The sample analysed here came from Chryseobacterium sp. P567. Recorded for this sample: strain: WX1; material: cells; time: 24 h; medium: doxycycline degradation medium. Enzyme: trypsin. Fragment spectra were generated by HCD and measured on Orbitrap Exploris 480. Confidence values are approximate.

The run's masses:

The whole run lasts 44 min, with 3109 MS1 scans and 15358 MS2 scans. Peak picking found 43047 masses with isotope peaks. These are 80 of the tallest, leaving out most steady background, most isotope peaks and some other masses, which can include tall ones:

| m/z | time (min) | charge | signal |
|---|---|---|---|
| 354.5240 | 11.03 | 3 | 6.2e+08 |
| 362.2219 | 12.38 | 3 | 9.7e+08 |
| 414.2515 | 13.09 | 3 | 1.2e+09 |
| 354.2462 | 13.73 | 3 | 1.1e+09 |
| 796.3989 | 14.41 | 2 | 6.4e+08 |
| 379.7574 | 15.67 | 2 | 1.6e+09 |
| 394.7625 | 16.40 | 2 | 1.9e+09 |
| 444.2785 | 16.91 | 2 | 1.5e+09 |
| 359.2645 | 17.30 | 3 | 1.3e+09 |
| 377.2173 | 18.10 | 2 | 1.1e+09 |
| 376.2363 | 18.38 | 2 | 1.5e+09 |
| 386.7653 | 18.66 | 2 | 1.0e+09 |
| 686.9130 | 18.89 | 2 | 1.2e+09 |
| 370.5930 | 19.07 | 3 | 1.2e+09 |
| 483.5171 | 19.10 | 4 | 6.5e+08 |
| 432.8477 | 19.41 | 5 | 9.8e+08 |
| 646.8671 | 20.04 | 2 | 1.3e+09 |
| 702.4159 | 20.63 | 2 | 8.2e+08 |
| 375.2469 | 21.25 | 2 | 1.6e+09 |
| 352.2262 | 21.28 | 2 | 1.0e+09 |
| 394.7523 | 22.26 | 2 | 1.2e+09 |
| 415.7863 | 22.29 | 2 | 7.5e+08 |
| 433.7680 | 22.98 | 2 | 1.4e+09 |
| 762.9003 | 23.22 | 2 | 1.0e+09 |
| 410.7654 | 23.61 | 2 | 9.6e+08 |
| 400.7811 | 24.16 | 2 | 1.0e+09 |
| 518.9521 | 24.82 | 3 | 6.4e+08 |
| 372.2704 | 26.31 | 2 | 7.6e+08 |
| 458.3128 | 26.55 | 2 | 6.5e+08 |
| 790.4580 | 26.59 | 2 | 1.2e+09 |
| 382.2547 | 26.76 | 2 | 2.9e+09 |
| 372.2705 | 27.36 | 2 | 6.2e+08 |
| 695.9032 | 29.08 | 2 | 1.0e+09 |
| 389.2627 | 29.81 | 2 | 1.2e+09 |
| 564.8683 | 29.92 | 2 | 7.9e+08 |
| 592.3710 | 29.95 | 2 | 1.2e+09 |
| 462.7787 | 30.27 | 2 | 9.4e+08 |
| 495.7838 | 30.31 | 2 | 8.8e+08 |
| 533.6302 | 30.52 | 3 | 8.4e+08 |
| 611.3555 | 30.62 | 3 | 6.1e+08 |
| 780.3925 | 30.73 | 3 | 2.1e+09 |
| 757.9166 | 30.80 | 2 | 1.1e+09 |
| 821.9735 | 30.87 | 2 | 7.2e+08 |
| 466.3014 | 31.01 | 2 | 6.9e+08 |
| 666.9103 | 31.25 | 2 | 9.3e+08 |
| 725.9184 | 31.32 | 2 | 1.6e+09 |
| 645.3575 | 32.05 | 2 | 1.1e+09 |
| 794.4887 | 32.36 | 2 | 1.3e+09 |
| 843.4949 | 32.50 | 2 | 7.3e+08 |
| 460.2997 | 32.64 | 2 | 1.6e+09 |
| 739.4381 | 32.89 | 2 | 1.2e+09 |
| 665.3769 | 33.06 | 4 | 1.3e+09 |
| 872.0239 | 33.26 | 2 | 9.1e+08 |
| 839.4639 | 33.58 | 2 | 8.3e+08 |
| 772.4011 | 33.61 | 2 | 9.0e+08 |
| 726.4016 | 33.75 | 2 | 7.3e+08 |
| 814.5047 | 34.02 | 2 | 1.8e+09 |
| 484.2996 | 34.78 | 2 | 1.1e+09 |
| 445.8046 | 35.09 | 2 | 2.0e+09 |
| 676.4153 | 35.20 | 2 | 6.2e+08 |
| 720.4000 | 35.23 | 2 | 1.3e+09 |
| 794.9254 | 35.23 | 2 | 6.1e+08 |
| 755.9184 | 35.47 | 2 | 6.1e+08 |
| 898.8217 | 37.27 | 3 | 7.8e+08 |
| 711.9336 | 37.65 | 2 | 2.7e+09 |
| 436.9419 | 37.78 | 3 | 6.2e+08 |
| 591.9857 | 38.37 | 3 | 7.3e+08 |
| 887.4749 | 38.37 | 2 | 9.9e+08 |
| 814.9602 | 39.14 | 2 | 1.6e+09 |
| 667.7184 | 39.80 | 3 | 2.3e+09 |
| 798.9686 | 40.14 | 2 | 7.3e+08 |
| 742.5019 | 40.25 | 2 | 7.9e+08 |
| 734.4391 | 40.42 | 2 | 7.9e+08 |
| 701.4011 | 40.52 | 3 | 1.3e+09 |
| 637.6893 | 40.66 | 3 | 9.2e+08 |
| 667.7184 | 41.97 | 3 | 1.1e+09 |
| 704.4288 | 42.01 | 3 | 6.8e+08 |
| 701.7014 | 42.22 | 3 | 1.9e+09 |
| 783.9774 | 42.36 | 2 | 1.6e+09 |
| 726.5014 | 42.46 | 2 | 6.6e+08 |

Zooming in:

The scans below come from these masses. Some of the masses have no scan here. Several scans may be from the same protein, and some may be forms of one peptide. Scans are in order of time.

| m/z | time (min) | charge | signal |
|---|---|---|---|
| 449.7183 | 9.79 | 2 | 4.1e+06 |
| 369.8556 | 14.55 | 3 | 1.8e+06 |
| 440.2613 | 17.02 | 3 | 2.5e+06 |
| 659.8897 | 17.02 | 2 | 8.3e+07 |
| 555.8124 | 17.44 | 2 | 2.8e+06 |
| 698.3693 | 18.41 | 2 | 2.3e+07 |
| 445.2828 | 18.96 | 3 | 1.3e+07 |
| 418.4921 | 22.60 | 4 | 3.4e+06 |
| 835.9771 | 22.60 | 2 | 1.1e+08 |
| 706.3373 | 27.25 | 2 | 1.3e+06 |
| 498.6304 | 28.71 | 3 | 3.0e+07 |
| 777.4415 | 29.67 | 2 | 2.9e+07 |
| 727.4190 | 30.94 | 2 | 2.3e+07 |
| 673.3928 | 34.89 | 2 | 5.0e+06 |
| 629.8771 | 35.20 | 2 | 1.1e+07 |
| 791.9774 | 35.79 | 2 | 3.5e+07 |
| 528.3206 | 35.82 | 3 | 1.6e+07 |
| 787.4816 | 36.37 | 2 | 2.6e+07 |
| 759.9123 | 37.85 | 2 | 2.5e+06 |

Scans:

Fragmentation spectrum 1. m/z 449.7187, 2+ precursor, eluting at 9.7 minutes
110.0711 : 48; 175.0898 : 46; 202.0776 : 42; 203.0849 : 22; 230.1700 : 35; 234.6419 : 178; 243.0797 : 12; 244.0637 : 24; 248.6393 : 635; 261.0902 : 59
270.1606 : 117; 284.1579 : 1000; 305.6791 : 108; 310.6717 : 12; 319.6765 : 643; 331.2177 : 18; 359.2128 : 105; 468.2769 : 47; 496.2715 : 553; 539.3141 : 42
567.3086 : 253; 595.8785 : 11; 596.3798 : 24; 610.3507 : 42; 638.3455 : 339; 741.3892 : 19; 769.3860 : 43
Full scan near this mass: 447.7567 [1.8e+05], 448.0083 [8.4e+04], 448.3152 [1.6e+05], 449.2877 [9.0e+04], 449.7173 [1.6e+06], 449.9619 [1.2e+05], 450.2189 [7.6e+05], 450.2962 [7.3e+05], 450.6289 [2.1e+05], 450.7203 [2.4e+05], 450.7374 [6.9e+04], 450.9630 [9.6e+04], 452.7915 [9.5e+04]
Plausible peptides: no reliable match

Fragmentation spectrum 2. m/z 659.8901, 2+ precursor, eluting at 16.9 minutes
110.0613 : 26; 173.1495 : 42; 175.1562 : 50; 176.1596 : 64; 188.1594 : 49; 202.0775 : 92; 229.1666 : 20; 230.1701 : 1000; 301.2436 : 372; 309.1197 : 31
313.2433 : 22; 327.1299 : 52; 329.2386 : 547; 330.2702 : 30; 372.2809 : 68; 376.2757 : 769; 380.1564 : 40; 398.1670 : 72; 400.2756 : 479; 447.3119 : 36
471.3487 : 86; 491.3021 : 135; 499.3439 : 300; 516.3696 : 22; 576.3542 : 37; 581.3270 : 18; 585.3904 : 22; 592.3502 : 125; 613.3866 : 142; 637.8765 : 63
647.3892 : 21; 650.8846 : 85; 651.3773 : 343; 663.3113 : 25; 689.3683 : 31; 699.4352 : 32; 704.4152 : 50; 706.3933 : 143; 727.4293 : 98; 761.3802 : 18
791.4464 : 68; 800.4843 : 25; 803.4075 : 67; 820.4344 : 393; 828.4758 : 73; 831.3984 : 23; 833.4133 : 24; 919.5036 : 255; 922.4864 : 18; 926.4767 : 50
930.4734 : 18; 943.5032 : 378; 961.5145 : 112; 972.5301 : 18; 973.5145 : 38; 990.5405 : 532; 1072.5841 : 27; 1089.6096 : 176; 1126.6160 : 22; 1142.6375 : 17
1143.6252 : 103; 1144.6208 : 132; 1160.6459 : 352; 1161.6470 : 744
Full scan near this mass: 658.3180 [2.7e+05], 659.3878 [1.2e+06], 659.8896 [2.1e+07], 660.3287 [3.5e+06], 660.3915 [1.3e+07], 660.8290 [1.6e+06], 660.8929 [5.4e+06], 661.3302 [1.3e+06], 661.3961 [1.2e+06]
Plausible peptides: {"[TMT6plex]-VAVNNTDK[TMT6plex]": 0.99}
What each peak is: 376.2757 y1, 491.3021 y2, 592.3502 y3, 706.3933 y4, 820.4344 y5, 919.5036 y6, 990.5405 y7, 329.2386 b1, 400.2756 b2, 499.3439 b3, 613.3866 b4, 727.4293 b5, 828.4758 b6, 943.5032 b7, 689.3683 y4-NH3, 803.4075 y5-NH3, 972.5301 y7-H2O, 973.5145 y7-NH3, 926.4767 b7-NH3, 301.2436 a1, 372.2809 a2, 471.3487 a3, 585.3904 a4, 699.4352 a5, 800.4843 a6, 650.8846 precursor-H2O^2, 651.3773 precursor-NH3^2, 230.1701 tag ion

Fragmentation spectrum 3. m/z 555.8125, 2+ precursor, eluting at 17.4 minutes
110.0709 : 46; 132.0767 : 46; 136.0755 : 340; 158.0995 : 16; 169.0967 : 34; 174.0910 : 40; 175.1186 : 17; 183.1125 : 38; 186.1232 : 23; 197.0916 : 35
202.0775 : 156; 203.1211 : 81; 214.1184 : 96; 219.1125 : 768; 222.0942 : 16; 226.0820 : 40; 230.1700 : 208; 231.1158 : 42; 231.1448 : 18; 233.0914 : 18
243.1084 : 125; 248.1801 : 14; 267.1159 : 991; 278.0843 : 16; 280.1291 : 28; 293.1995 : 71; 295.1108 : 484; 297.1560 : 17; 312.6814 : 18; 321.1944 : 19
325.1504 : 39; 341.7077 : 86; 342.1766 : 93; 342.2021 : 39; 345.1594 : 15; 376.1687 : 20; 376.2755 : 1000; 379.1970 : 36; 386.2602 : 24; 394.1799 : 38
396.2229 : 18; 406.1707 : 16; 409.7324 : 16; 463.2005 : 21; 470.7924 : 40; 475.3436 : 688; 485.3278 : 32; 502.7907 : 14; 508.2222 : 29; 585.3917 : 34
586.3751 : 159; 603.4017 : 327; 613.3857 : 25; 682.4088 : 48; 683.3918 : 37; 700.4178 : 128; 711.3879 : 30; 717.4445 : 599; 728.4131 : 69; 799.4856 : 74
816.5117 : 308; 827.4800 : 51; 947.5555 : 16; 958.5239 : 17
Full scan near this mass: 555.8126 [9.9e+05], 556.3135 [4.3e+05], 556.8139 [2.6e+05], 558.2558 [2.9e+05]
Plausible peptides: {"YMVNQVK[TMT6plex]": 0.99}
What each peak is: 376.2755 y1, 475.3436 y2, 603.4017 y3, 717.4445 y4, 816.5117 y5, 947.5555 y6, 295.1108 b2, 394.1799 b3, 508.2222 b4, 585.3917 y3-H2O, 586.3751 y3-NH3, 700.4178 y4-NH3, 799.4856 y5-NH3, 376.1687 b3-H2O, 267.1159 a2, 186.1232 VN-CO internal, 203.1211 MV-CO internal, 214.1184 VN internal, 231.1158 MV internal, 243.1084 NQ internal, 342.1766 VNQ internal, 345.1594 MVN internal, 136.0755 Y immonium, 230.1700 tag ion

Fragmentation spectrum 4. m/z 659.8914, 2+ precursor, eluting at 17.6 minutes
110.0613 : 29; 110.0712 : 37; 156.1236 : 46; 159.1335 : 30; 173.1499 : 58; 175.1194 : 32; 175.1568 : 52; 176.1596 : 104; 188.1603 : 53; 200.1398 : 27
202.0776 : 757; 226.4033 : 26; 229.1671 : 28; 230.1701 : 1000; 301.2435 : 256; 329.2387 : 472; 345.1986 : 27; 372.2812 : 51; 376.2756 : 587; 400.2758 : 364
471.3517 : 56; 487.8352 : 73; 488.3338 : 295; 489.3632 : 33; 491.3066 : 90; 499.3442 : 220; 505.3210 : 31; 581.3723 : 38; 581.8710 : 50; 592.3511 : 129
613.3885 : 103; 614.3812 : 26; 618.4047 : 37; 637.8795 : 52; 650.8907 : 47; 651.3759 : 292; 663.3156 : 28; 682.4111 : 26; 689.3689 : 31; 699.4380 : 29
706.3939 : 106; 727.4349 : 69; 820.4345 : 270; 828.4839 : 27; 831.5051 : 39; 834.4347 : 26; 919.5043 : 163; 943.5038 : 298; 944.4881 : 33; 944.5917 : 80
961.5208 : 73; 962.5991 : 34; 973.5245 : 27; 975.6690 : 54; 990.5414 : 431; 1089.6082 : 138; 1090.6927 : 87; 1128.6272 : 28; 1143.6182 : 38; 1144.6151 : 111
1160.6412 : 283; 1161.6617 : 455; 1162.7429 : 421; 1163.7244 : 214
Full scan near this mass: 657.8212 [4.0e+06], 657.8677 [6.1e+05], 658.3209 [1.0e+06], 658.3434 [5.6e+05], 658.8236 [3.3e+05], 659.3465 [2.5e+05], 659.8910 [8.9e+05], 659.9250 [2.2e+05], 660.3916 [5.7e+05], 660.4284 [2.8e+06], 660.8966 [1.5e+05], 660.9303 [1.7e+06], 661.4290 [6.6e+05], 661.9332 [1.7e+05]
Same precursor as scan 2. The peaks in common include scan 2's b7, y1, y2, y3, y4, y5, y6 and y7.
Plausible peptides: {"[TMT6plex]-VAVNNTDK[TMT6plex]": 0.99}
What each peak is: 376.2756 y1, 491.3066 y2, 592.3511 y3, 706.3939 y4, 820.4345 y5, 919.5043 y6, 990.5414 y7, 329.2387 b1, 400.2758 b2, 499.3442 b3, 613.3885 b4, 727.4349 b5, 828.4839 b6, 943.5038 b7, 689.3689 y4-NH3, 973.5245 y7-NH3, 301.2435 a1, 372.2812 a2, 471.3517 a3, 699.4380 a5, 650.8907 precursor-H2O^2, 651.3759 precursor-NH3^2, 230.1701 tag ion

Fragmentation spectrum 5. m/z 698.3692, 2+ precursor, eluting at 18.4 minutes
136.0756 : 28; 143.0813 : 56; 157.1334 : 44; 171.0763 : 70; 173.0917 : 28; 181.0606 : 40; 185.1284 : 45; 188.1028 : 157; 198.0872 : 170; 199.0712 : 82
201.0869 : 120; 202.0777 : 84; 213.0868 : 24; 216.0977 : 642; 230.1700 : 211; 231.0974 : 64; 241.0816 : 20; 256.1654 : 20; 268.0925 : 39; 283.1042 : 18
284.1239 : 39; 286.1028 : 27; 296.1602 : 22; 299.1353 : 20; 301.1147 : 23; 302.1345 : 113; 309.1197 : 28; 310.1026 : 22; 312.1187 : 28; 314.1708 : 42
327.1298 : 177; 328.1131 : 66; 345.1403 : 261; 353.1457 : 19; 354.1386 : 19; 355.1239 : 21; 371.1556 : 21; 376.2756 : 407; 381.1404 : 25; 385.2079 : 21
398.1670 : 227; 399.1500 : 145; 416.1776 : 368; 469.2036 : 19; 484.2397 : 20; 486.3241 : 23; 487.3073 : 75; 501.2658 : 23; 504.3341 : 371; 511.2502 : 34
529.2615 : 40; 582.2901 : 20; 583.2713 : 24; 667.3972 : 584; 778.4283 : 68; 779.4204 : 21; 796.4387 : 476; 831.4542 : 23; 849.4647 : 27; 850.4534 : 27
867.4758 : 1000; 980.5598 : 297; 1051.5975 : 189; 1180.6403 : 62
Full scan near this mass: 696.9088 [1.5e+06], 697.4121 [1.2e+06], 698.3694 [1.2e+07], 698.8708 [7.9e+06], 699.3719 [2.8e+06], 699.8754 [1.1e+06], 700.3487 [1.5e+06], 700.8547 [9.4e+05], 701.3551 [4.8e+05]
Plausible peptides: {"NTEAIAEYQK[TMT6plex]": 0.65, "NTEALAEYQK[TMT6plex]": 0.30}
The I/L forms fit the peaks equally well.
What each peak is (first sequence): 376.2756 y1, 504.3341 y2, 667.3972 y3, 796.4387 y4, 867.4758 y5, 980.5598 y6, 1051.5975 y7, 1180.6403 y8, 216.0977 b2, 345.1403 b3, 416.1776 b4, 529.2615 b5, 486.3241 y2-H2O, 487.3073 y2-NH3, 778.4283 y4-H2O, 779.4204 y4-NH3, 849.4647 y5-H2O, 850.4534 y5-NH3, 198.0872 b2-H2O, 199.0712 b2-NH3, 327.1298 b3-H2O, 328.1131 b3-NH3, 398.1670 b4-H2O, 399.1500 b4-NH3, 511.2502 b5-H2O, 582.2901 b6-H2O, 583.2713 b6-NH3, 188.1028 a2, 501.2658 a5, 157.1334 AI-CO internal, 173.0917 EA-CO internal, 185.1284 AI internal, 201.0869 EA internal, 213.0868 TE-H2O internal, 231.0974 TE internal, 256.1654 AIA internal, 284.1239 TEA-H2O internal, 296.1602 EAI-H2O internal, 302.1345 TEA internal, 314.1708 EAI internal, 385.2079 EAIA internal, 136.0756 Y immonium, 230.1700 tag ion

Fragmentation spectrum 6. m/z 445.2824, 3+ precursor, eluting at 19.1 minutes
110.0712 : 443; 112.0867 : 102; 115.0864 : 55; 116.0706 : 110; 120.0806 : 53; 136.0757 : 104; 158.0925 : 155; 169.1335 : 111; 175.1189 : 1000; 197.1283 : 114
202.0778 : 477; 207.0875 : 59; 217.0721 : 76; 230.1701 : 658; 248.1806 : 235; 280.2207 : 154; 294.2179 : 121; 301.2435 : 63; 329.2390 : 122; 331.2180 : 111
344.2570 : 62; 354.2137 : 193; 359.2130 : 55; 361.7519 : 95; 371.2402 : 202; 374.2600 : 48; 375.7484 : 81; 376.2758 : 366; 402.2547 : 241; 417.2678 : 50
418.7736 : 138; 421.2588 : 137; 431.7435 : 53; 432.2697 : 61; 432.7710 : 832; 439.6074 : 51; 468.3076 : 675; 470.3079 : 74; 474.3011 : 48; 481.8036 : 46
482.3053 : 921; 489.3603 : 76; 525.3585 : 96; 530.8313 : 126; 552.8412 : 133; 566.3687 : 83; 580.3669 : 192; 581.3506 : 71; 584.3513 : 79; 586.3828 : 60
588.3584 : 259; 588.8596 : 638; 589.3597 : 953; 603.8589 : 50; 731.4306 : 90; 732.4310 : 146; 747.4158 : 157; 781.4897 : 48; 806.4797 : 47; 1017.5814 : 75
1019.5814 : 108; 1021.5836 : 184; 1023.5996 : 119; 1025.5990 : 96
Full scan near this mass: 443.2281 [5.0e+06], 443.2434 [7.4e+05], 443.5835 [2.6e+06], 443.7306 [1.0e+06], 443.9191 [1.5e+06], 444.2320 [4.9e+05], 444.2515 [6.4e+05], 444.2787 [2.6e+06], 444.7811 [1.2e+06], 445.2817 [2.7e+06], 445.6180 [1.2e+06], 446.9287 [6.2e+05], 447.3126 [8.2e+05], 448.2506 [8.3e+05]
Plausible peptides: {"[TMT6plex]-K[TMT6plex]YNVPVR": 0.99}
What each peak is: 175.1189 y1, 371.2402 y3, 470.3079 y4, 584.3513 y5, 747.4158 y6, 294.2179 b1^2, 375.7484 b2^2, 432.7710 b3^2, 482.3053 b4^2, 530.8313 b5^2, 580.3669 b6^2, 158.0925 y1-NH3, 354.2137 y3-NH3, 439.6074 precursor-NH3^3, 112.0867 R-NH3 immonium, 136.0757 Y immonium, 230.1701 tag ion

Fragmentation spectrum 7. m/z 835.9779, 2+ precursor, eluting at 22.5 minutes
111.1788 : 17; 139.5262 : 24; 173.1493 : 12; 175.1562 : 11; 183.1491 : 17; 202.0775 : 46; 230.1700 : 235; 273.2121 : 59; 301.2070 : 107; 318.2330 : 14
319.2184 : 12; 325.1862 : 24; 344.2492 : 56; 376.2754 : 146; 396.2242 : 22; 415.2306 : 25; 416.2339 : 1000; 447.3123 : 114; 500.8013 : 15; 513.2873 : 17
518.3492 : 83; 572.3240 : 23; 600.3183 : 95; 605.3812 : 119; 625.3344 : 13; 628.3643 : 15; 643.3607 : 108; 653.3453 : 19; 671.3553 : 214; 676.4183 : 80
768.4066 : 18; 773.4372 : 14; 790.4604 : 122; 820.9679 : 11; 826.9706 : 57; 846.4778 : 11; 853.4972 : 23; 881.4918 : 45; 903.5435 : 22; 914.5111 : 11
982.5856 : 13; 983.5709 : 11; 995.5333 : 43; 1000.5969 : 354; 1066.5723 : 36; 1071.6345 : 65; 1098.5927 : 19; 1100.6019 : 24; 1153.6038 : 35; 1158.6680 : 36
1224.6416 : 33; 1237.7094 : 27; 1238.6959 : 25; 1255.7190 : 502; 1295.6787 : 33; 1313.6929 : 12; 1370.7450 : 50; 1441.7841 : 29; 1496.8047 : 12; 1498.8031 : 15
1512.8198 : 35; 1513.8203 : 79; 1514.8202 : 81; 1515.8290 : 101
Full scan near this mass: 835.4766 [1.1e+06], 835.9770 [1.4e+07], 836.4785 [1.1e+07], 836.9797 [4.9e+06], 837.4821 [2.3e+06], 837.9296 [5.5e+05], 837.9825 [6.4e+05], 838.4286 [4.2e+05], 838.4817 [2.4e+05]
Plausible peptides: {"[TMT6plex]-ADPSAPINASAAK[TMT6plex]": 0.99}
What each peak is: 376.2754 y1, 447.3123 y2, 518.3492 y3, 605.3812 y4, 676.4183 y5, 790.4604 y6, 903.5435 y7, 1000.5969 y8, 500.8013 y8^2, 1071.6345 y9, 1158.6680 y10, 1255.7190 y11, 628.3643 y11^2, 1370.7450 y12, 301.2070 b1, 416.2339 b2, 513.2873 b3, 600.3183 b4, 671.3553 b5, 768.4066 b6, 881.4918 b7, 995.5333 b8, 1066.5723 b9, 1153.6038 b10, 1224.6416 b11, 1295.6787 b12, 773.4372 y6-NH3, 982.5856 y8-H2O, 983.5709 y8-NH3, 1237.7094 y11-H2O, 1238.6959 y11-NH3, 653.3453 b5-H2O, 273.2121 a1, 572.3240 a4, 643.3607 a5, 853.4972 a7, 826.9706 precursor-H2O^2, 325.1862 PIN internal, 396.2242 APIN internal, 230.1700 tag ion

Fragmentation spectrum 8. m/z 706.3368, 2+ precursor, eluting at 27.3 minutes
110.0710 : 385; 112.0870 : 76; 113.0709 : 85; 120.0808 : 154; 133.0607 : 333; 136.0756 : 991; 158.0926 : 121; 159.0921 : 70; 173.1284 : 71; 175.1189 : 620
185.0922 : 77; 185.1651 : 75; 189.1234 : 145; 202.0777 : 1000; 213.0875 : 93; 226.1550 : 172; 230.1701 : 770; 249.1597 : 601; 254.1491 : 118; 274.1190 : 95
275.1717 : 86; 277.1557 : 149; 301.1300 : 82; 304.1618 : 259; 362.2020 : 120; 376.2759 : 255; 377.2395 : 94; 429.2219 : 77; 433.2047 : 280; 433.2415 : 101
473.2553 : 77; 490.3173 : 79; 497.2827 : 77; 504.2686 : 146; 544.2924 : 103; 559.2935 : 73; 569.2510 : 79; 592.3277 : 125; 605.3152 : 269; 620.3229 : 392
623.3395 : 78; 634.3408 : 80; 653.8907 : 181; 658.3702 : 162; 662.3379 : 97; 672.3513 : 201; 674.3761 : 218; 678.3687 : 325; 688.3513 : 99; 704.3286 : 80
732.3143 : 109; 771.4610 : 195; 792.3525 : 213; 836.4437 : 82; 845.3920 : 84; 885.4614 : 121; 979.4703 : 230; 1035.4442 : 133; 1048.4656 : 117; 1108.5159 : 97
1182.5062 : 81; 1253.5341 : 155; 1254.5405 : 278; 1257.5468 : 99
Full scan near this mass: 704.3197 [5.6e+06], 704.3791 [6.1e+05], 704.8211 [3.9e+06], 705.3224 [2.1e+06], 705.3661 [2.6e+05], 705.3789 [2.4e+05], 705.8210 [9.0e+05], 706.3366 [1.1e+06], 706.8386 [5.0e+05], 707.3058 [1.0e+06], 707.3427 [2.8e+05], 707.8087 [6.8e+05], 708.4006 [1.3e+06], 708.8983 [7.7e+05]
Plausible peptides: {"[TMT6plex]-FGGEPFDEER": 0.99}
What each peak is: 175.1189 y1, 304.1618 y2, 433.2047 y3, 792.3525 y6, 1035.4442 y9, 377.2395 b1, 620.3229 b4, 979.4703 b7, 1108.5159 b8, 158.0926 y1-NH3, 592.3277 a4, 112.0870 R-NH3 immonium, 120.0808 F immonium, 230.1701 tag ion

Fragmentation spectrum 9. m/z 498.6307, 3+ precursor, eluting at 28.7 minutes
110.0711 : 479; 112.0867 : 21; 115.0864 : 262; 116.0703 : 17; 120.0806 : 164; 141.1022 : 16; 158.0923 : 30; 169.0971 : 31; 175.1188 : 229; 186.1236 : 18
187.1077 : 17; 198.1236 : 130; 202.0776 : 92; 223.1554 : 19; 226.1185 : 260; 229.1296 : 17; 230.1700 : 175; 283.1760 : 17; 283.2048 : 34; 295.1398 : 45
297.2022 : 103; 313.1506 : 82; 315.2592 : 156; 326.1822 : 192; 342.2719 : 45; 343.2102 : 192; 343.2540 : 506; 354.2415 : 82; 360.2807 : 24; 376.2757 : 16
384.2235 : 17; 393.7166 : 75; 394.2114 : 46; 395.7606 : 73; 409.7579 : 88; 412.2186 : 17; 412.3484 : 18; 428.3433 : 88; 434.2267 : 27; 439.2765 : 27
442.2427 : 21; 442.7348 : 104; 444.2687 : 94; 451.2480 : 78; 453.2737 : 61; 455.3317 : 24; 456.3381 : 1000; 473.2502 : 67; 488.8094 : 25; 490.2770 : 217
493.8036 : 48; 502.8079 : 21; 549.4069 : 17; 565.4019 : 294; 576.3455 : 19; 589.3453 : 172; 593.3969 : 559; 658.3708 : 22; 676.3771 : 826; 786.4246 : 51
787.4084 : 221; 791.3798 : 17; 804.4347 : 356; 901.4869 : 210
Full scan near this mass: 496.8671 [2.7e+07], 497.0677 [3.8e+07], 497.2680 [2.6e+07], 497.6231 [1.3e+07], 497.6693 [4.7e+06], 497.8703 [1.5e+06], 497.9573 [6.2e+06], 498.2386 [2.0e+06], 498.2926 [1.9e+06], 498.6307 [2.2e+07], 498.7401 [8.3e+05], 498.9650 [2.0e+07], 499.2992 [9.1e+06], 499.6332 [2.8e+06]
Plausible peptides: {"[TMT6plex]-ILHPQSVFPAR": 0.99}
What each peak is: 175.1188 y1, 343.2102 y3, 490.2770 y4, 589.3453 y5, 676.3771 y6, 804.4347 y7, 901.4869 y8, 451.2480 y8^2, 343.2540 b1, 456.3381 b2, 593.3969 b3, 297.2022 b3^2, 409.7579 b5^2, 453.2737 b6^2, 502.8079 b7^2, 576.3455 b8^2, 158.0923 y1-NH3, 229.1296 y2-NH3, 326.1822 y3-NH3, 473.2502 y4-NH3, 658.3708 y6-H2O, 786.4246 y7-H2O, 787.4084 y7-NH3, 393.7166 y7-H2O^2, 394.2114 y7-NH3^2, 442.2427 y8-H2O^2, 442.7348 y8-NH3^2, 444.2687 b6-H2O^2, 493.8036 b7-H2O^2, 315.2592 a1, 428.3433 a2, 565.4019 a3, 141.1022 PA-CO internal, 169.0971 PA internal, 187.1077 SV internal, 198.1236 PQ-CO internal, 226.1185 PQ internal, 295.1398 PQS-H2O internal, 313.1506 PQS internal, 412.2186 PQSV internal, 110.0711 H immonium, 112.0867 R-NH3 immonium, 120.0806 F immonium, 230.1700 tag ion

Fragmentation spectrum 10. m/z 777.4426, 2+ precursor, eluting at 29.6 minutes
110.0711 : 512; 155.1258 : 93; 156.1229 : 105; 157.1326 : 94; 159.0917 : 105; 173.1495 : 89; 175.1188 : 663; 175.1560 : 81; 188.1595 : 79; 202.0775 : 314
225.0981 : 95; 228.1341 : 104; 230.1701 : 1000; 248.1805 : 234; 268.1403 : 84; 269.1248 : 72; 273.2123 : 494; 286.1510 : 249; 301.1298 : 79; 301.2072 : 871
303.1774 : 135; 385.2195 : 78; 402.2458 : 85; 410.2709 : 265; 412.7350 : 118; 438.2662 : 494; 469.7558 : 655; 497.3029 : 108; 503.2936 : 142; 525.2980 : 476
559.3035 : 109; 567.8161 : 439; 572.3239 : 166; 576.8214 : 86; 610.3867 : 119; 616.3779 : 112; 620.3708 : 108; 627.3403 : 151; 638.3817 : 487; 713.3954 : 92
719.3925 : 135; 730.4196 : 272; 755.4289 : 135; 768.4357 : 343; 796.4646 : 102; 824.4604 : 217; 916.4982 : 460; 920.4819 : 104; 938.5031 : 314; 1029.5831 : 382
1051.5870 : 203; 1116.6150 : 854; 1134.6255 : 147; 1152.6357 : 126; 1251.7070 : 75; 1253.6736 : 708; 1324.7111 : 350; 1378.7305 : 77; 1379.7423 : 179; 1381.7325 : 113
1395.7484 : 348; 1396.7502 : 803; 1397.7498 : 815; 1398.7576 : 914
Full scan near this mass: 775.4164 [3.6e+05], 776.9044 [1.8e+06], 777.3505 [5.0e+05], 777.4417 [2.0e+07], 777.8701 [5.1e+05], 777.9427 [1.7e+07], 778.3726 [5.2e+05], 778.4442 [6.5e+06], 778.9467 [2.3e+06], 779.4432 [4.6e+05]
Plausible peptides: {"[TMT6plex]-AHSLWNLTVQR": 0.99}
What each peak is: 175.1188 y1, 303.1774 y2, 402.2458 y3, 503.2936 y4, 616.3779 y5, 730.4196 y6, 916.4982 y7, 1029.5831 y8, 1116.6150 y9, 1253.6736 y10, 627.3403 y10^2, 301.2072 b1, 438.2662 b2, 525.2980 b3, 638.3817 b4, 824.4604 b5, 412.7350 b5^2, 938.5031 b6, 469.7558 b6^2, 1051.5870 b7, 1152.6357 b8, 576.8214 b8^2, 1251.7070 b9, 286.1510 y2-NH3, 385.2195 y3-NH3, 713.3954 y6-NH3, 620.3708 b4-H2O, 1134.6255 b8-H2O, 567.8161 b8-H2O^2, 273.2123 a1, 410.2709 a2, 497.3029 a3, 610.3867 a4, 796.4646 a5, 768.4357 precursor-H2O^2, 225.0981 HS internal, 228.1341 NL internal, 301.1298 WN internal, 110.0711 H immonium, 159.0917 W immonium, 230.1701 tag ion

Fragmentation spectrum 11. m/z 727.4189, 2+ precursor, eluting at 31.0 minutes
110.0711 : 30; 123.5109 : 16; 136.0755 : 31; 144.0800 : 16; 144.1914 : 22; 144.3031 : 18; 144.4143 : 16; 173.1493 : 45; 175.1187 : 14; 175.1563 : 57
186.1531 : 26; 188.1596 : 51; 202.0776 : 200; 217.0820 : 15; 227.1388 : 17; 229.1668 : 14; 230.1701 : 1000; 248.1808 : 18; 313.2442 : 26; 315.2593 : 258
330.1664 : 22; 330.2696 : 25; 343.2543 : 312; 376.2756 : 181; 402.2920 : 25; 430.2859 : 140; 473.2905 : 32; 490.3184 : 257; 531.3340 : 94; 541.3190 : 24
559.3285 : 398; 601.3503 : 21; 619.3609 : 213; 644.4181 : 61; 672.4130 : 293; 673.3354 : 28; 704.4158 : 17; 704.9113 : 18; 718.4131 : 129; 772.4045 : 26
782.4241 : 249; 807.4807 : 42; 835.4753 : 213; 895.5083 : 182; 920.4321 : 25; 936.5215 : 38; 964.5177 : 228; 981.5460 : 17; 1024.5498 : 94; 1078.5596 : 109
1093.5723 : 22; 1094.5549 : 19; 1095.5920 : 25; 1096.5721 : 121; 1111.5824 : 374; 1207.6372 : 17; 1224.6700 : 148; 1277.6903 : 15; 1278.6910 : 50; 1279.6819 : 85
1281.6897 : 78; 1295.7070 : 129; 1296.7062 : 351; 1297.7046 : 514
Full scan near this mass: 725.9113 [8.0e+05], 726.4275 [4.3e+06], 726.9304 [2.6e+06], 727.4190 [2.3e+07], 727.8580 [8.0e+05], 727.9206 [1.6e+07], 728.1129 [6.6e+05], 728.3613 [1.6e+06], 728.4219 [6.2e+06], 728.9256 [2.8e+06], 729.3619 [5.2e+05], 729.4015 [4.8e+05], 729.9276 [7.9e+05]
Plausible peptides: {"[TMT6plex]-LSELYENK[TMT6plex]": 0.99}
What each peak is: 376.2756 y1, 490.3184 y2, 619.3609 y3, 782.4241 y4, 895.5083 y5, 1024.5498 y6, 1111.5824 y7, 343.2543 b1, 430.2859 b2, 559.3285 b3, 672.4130 b4, 835.4753 b5, 964.5177 b6, 1078.5596 b7, 473.2905 y2-NH3, 601.3503 y3-H2O, 1093.5723 y7-H2O, 1094.5549 y7-NH3, 541.3190 b3-H2O, 315.2593 a1, 402.2920 a2, 531.3340 a3, 644.4181 a4, 807.4807 a5, 936.5215 a6, 718.4131 precursor-H2O^2, 217.0820 SE internal, 330.1664 SEL internal, 136.0755 Y immonium, 230.1701 tag ion

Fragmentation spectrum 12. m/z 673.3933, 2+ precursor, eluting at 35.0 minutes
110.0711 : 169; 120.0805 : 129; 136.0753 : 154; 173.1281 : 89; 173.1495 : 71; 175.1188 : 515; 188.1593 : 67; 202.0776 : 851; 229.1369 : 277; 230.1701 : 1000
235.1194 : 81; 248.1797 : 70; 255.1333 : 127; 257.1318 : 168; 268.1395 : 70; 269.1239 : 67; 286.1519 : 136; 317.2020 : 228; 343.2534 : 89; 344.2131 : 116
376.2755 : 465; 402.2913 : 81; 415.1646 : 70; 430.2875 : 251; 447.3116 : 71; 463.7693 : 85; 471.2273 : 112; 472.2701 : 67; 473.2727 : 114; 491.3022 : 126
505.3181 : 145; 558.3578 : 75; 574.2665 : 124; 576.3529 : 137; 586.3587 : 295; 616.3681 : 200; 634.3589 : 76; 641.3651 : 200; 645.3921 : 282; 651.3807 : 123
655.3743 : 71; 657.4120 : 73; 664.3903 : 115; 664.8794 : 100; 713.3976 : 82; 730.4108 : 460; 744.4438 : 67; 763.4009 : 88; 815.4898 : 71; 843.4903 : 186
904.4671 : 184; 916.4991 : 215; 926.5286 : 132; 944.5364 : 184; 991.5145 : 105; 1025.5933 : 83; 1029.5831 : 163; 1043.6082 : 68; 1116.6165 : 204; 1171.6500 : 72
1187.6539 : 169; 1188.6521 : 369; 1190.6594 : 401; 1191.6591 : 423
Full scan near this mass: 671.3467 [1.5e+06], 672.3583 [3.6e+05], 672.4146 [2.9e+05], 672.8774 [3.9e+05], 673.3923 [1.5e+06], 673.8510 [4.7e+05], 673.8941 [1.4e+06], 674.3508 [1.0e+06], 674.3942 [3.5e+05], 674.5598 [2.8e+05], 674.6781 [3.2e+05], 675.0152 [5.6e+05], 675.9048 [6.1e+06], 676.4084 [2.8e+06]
Relative to scan 10, the neutral mass is about 208.10 Da lighter. The peaks in common include scan 10's y1, y7 and y8. Shifted by that mass: that scan's b3 to 317.2020 (b1 here), b4 to 430.2875 (b2 here), b5 to 616.3681 (b3 here), b6 to 730.4108 (b4 here), b7 to 843.4903 (b5 here).
Plausible peptides: {"[TMT6plex]-SLWNLTVQR": 0.99}
What each peak is: 175.1188 y1, 916.4991 y7, 1029.5831 y8, 317.2020 b1, 430.2875 b2, 616.3681 b3, 730.4108 b4, 843.4903 b5, 944.5364 b6, 1043.6082 b7, 286.1519 y2-NH3, 713.3976 y6-NH3, 926.5286 b6-H2O, 1025.5933 b7-H2O, 402.2913 a2, 664.3903 precursor-H2O^2, 664.8794 precursor-NH3^2, 230.1701 tag ion

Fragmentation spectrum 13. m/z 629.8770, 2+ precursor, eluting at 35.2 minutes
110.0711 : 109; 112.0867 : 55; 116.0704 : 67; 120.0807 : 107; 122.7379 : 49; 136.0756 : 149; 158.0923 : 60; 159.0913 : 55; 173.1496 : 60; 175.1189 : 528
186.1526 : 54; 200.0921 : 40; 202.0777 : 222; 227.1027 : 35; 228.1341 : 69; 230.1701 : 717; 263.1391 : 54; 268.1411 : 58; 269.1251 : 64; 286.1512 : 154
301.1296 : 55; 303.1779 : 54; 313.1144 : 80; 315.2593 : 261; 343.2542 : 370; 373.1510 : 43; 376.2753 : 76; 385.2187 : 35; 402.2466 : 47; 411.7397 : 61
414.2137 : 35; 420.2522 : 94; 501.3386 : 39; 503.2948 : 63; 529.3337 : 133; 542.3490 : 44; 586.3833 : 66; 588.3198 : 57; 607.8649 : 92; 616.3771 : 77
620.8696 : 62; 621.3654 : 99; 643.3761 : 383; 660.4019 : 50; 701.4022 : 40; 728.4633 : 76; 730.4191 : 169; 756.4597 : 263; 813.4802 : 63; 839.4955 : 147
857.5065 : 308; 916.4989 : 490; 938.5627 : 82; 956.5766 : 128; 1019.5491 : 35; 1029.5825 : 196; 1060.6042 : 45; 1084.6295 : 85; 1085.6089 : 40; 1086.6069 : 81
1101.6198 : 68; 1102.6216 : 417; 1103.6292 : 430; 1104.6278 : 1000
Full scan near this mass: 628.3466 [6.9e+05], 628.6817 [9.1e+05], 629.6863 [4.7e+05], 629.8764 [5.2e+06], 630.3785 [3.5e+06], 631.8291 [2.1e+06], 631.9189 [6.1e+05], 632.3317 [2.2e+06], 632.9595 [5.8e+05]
Compared with scan 12, this peptide measures about 87.03 Da lighter. Shared peaks include that scan's y1 and y7. Shifted by that mass: that scan's b2 to 343.2542 (b1 here), b3 to 529.3337 (b2 here), b4 to 643.3761 (b3 here), b5 to 756.4597 (b4 here), b6 to 857.5065 (b5 here).
Plausible peptides: {"[TMT6plex]-LWNLTVQR": 0.99}
What each peak is: 175.1189 y1, 303.1779 y2, 402.2466 y3, 503.2948 y4, 616.3771 y5, 730.4191 y6, 916.4989 y7, 343.2542 b1, 529.3337 b2, 643.3761 b3, 756.4597 b4, 857.5065 b5, 956.5766 b6, 1084.6295 b7, 158.0923 y1-NH3, 286.1512 y2-NH3, 385.2187 y3-NH3, 839.4955 b5-H2O, 938.5627 b6-H2O, 315.2593 a1, 501.3386 a2, 728.4633 a4, 620.8696 precursor-H2O^2, 621.3654 precursor-NH3^2, 228.1341 NL internal, 301.1296 WN internal, 414.2137 WNL internal, 112.0867 R-NH3 immonium, 159.0913 W immonium, 230.1701 tag ion

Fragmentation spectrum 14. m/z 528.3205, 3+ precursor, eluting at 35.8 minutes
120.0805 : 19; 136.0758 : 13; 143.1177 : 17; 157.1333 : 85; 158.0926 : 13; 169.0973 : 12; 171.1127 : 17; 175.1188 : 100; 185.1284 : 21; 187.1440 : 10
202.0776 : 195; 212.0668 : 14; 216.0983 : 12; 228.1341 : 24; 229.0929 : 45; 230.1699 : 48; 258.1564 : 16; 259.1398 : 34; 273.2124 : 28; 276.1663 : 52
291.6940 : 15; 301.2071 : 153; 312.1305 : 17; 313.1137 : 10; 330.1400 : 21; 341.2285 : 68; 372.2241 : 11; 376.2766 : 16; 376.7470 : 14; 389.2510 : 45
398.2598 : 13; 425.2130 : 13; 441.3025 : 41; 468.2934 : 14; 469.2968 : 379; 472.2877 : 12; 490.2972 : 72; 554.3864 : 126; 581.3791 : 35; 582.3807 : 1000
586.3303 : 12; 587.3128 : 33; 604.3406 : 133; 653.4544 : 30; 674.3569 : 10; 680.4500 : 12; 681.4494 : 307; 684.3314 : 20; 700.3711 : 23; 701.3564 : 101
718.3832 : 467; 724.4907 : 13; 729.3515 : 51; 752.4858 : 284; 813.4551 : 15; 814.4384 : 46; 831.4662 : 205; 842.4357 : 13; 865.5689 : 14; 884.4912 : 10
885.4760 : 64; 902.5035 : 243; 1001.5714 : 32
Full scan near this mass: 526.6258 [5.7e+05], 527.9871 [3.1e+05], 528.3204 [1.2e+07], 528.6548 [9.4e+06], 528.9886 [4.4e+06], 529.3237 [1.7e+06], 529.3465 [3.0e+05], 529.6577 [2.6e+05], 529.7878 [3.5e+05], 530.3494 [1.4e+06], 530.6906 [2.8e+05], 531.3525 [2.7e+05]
Plausible peptides: {"[TMT6plex]-APALVAINNTLTR": 0.99}
What each peak is: 175.1188 y1, 276.1663 y2, 389.2510 y3, 490.2972 y4, 604.3406 y5, 718.3832 y6, 831.4662 y7, 902.5035 y8, 1001.5714 y9, 301.2071 b1, 398.2598 b2, 469.2968 b3, 582.3807 b4, 681.4494 b5, 752.4858 b6, 865.5689 b7, 158.0926 y1-NH3, 258.1564 y2-H2O, 259.1398 y2-NH3, 372.2241 y3-NH3, 472.2877 y4-H2O, 586.3303 y5-H2O, 587.3128 y5-NH3, 700.3711 y6-H2O, 701.3564 y6-NH3, 813.4551 y7-H2O, 814.4384 y7-NH3, 884.4912 y8-H2O, 885.4760 y8-NH3, 273.2124 a1, 441.3025 a3, 554.3864 a4, 653.4544 a5, 724.4907 a6, 143.1177 VA-CO internal, 157.1333 AL-CO internal, 169.0973 PA internal, 171.1127 VA internal, 185.1284 AL internal, 216.0983 NT internal, 228.1341 IN internal, 229.0929 NN internal, 312.1305 NNT-H2O internal, 330.1400 NNT internal, 230.1699 tag ion

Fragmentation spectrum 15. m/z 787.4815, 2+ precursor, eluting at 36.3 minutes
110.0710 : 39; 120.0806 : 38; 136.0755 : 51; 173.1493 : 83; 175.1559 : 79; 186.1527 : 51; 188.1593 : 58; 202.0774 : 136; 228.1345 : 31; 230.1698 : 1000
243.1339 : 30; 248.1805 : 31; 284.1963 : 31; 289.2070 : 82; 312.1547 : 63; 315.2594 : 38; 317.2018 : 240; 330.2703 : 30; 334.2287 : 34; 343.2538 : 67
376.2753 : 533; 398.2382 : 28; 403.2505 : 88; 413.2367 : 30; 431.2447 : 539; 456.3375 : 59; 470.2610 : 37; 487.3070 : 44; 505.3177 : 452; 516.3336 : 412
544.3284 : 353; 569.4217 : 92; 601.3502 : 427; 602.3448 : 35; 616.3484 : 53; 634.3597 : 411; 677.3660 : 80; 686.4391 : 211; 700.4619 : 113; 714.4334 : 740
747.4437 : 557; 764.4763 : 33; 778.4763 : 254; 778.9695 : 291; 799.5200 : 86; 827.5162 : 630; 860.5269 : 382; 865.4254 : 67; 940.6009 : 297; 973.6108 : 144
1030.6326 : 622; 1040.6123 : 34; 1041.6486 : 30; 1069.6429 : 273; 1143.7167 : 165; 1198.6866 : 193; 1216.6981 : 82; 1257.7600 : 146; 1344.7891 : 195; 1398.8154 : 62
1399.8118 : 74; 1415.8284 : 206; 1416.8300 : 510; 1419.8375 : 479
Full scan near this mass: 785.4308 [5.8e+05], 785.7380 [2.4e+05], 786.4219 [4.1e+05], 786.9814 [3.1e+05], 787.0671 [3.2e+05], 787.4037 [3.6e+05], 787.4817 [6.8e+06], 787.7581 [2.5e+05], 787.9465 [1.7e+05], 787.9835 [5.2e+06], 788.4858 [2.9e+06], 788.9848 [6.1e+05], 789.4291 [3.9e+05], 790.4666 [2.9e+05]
Plausible peptides: {"[TMT6plex]-SNIGLIIEEK[TMT6plex]": 0.99}
What each peak is: 376.2753 y1, 505.3177 y2, 634.3597 y3, 747.4437 y4, 860.5269 y5, 973.6108 y6, 487.3070 y6^2, 1030.6326 y7, 1143.7167 y8, 1257.7600 y9, 317.2018 b1, 431.2447 b2, 544.3284 b3, 601.3502 b4, 714.4334 b5, 827.5162 b6, 940.6009 b7, 1069.6429 b8, 1198.6866 b9, 616.3484 y3-H2O, 413.2367 b2-H2O, 289.2070 a1, 403.2505 a2, 516.3336 a3, 686.4391 a5, 799.5200 a6, 1041.6486 a8, 778.4763 precursor-H2O^2, 778.9695 precursor-NH3^2, 228.1345 NI internal, 243.1339 IE internal, 284.1963 IGL internal, 398.2382 NIGL internal, 230.1698 tag ion

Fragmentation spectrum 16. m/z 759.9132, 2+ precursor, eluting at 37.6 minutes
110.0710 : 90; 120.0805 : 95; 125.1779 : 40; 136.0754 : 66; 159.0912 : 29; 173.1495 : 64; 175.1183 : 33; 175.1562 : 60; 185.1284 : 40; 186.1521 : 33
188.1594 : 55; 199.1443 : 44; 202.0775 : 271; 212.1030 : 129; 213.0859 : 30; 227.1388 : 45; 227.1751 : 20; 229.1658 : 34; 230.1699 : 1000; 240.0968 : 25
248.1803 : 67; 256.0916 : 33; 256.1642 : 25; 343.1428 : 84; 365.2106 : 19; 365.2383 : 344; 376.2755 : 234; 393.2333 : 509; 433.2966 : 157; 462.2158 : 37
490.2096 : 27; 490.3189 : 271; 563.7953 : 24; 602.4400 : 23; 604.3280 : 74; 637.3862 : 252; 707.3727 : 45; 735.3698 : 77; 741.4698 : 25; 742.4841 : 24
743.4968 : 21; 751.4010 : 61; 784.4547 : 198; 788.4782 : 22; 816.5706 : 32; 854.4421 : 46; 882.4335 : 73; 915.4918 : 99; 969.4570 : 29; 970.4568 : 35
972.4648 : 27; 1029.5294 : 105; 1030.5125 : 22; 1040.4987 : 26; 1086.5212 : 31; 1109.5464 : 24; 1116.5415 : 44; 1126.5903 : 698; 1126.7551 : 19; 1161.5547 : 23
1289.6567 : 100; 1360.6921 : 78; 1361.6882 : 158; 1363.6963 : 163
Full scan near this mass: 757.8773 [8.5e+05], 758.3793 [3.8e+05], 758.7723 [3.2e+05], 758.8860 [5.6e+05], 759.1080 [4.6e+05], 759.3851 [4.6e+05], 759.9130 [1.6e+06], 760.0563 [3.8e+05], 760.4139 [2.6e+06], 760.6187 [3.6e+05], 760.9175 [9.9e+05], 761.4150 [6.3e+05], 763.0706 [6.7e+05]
Plausible peptides: {"[TMT6plex]-YPNMFFGGK[TMT6plex]": 0.99}
What each peak is: 376.2755 y1, 433.2966 y2, 490.3189 y3, 637.3862 y4, 784.4547 y5, 915.4918 y6, 1029.5294 y7, 1126.5903 y8, 563.7953 y8^2, 393.2333 b1, 604.3280 b3, 735.3698 b4, 882.4335 b5, 1086.5212 b7, 365.2383 a1, 707.3727 a4, 854.4421 a5, 751.4010 precursor-NH3^2, 212.1030 PN internal, 343.1428 PNM internal, 490.2096 PNMF internal, 120.0805 F immonium, 136.0754 Y immonium, 230.1699 tag ion

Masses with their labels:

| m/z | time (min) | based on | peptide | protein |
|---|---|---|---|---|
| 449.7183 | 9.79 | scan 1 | unassigned | - |
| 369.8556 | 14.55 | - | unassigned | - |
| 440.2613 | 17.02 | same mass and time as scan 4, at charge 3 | [TMT6plex]-VAVNNTDK[TMT6plex] | M13 family peptidase (A0A411DQR6) |
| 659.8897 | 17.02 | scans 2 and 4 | [TMT6plex]-VAVNNTDK[TMT6plex] | M13 family peptidase (A0A411DQR6) |
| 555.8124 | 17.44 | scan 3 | YMVNQVK[TMT6plex] | M13 family peptidase (A0A411DQR6) |
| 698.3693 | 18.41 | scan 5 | NTEAIAEYQK[TMT6plex] (I or L uncertain) | M13 family peptidase (A0A411DQR6) |
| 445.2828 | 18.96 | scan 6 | [TMT6plex]-K[TMT6plex]YNVPVR | Aspartokinase (A0A411DQQ9) |
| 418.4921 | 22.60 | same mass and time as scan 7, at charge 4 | [TMT6plex]-ADPSAPINASAAK[TMT6plex] | Cupin-like domain-containing protein (A0A411DS56) |
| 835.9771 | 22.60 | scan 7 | [TMT6plex]-ADPSAPINASAAK[TMT6plex] | Cupin-like domain-containing protein (A0A411DS56) |
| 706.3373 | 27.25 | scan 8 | [TMT6plex]-FGGEPFDEER | Pirin family protein (A0AAD1DWT9) |
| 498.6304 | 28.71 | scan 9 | [TMT6plex]-ILHPQSVFPAR | Aspartokinase (A0A411DQQ9) |
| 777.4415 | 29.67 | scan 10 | [TMT6plex]-AHSLWNLTVQR | Cupin-like domain-containing protein (A0A411DS56) |
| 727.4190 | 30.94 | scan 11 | [TMT6plex]-LSELYENK[TMT6plex] | Aspartokinase (A0A411DQQ9) |
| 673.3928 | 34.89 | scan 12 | [TMT6plex]-SLWNLTVQR | Cupin-like domain-containing protein (A0A411DS56) |
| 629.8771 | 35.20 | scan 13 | [TMT6plex]-LWNLTVQR | Cupin-like domain-containing protein (A0A411DS56) |
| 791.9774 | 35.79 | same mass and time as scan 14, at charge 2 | [TMT6plex]-APALVAINNTLTR | T9SS type A sorting domain-containing protein (A0A411DI31) |
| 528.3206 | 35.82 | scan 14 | [TMT6plex]-APALVAINNTLTR | T9SS type A sorting domain-containing protein (A0A411DI31) |
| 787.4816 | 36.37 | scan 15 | [TMT6plex]-SNIGLIIEEK[TMT6plex] | Pirin family protein (A0AAD1DWT9) |
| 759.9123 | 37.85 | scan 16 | [TMT6plex]-YPNMFFGGK[TMT6plex] | Cupin-like domain-containing protein (A0A411DS56) |

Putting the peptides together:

- Scans 2, 3, 4 and 5: 3 peptides of M13 family peptidase (EU348_16580, A0A411DQR6, Chryseobacterium indologenes). These scans cover residues 29-36, 199-208 and 635-641 of its 685 residues.
- Scans 6, 9 and 11: 3 peptides of Aspartokinase (EU348_16400, A0A411DQQ9, Chryseobacterium indologenes). These scans cover residues 49-56 and 257-274 of its 439 residues.
- Scans 7, 10, 12, 13 and 16: 5 peptides of Cupin-like domain-containing protein (EU348_19335, A0A411DS56, Chryseobacterium indologenes). These scans cover residues 67-79, 128-136 and 247-257 of its 293 residues.
- Scans 8 and 15: 2 peptides of Pirin family protein (EG352_20040, A0AAD1DWT9, Chryseobacterium indologenes). These scans cover residues 2-11 and 240-249 of its 299 residues.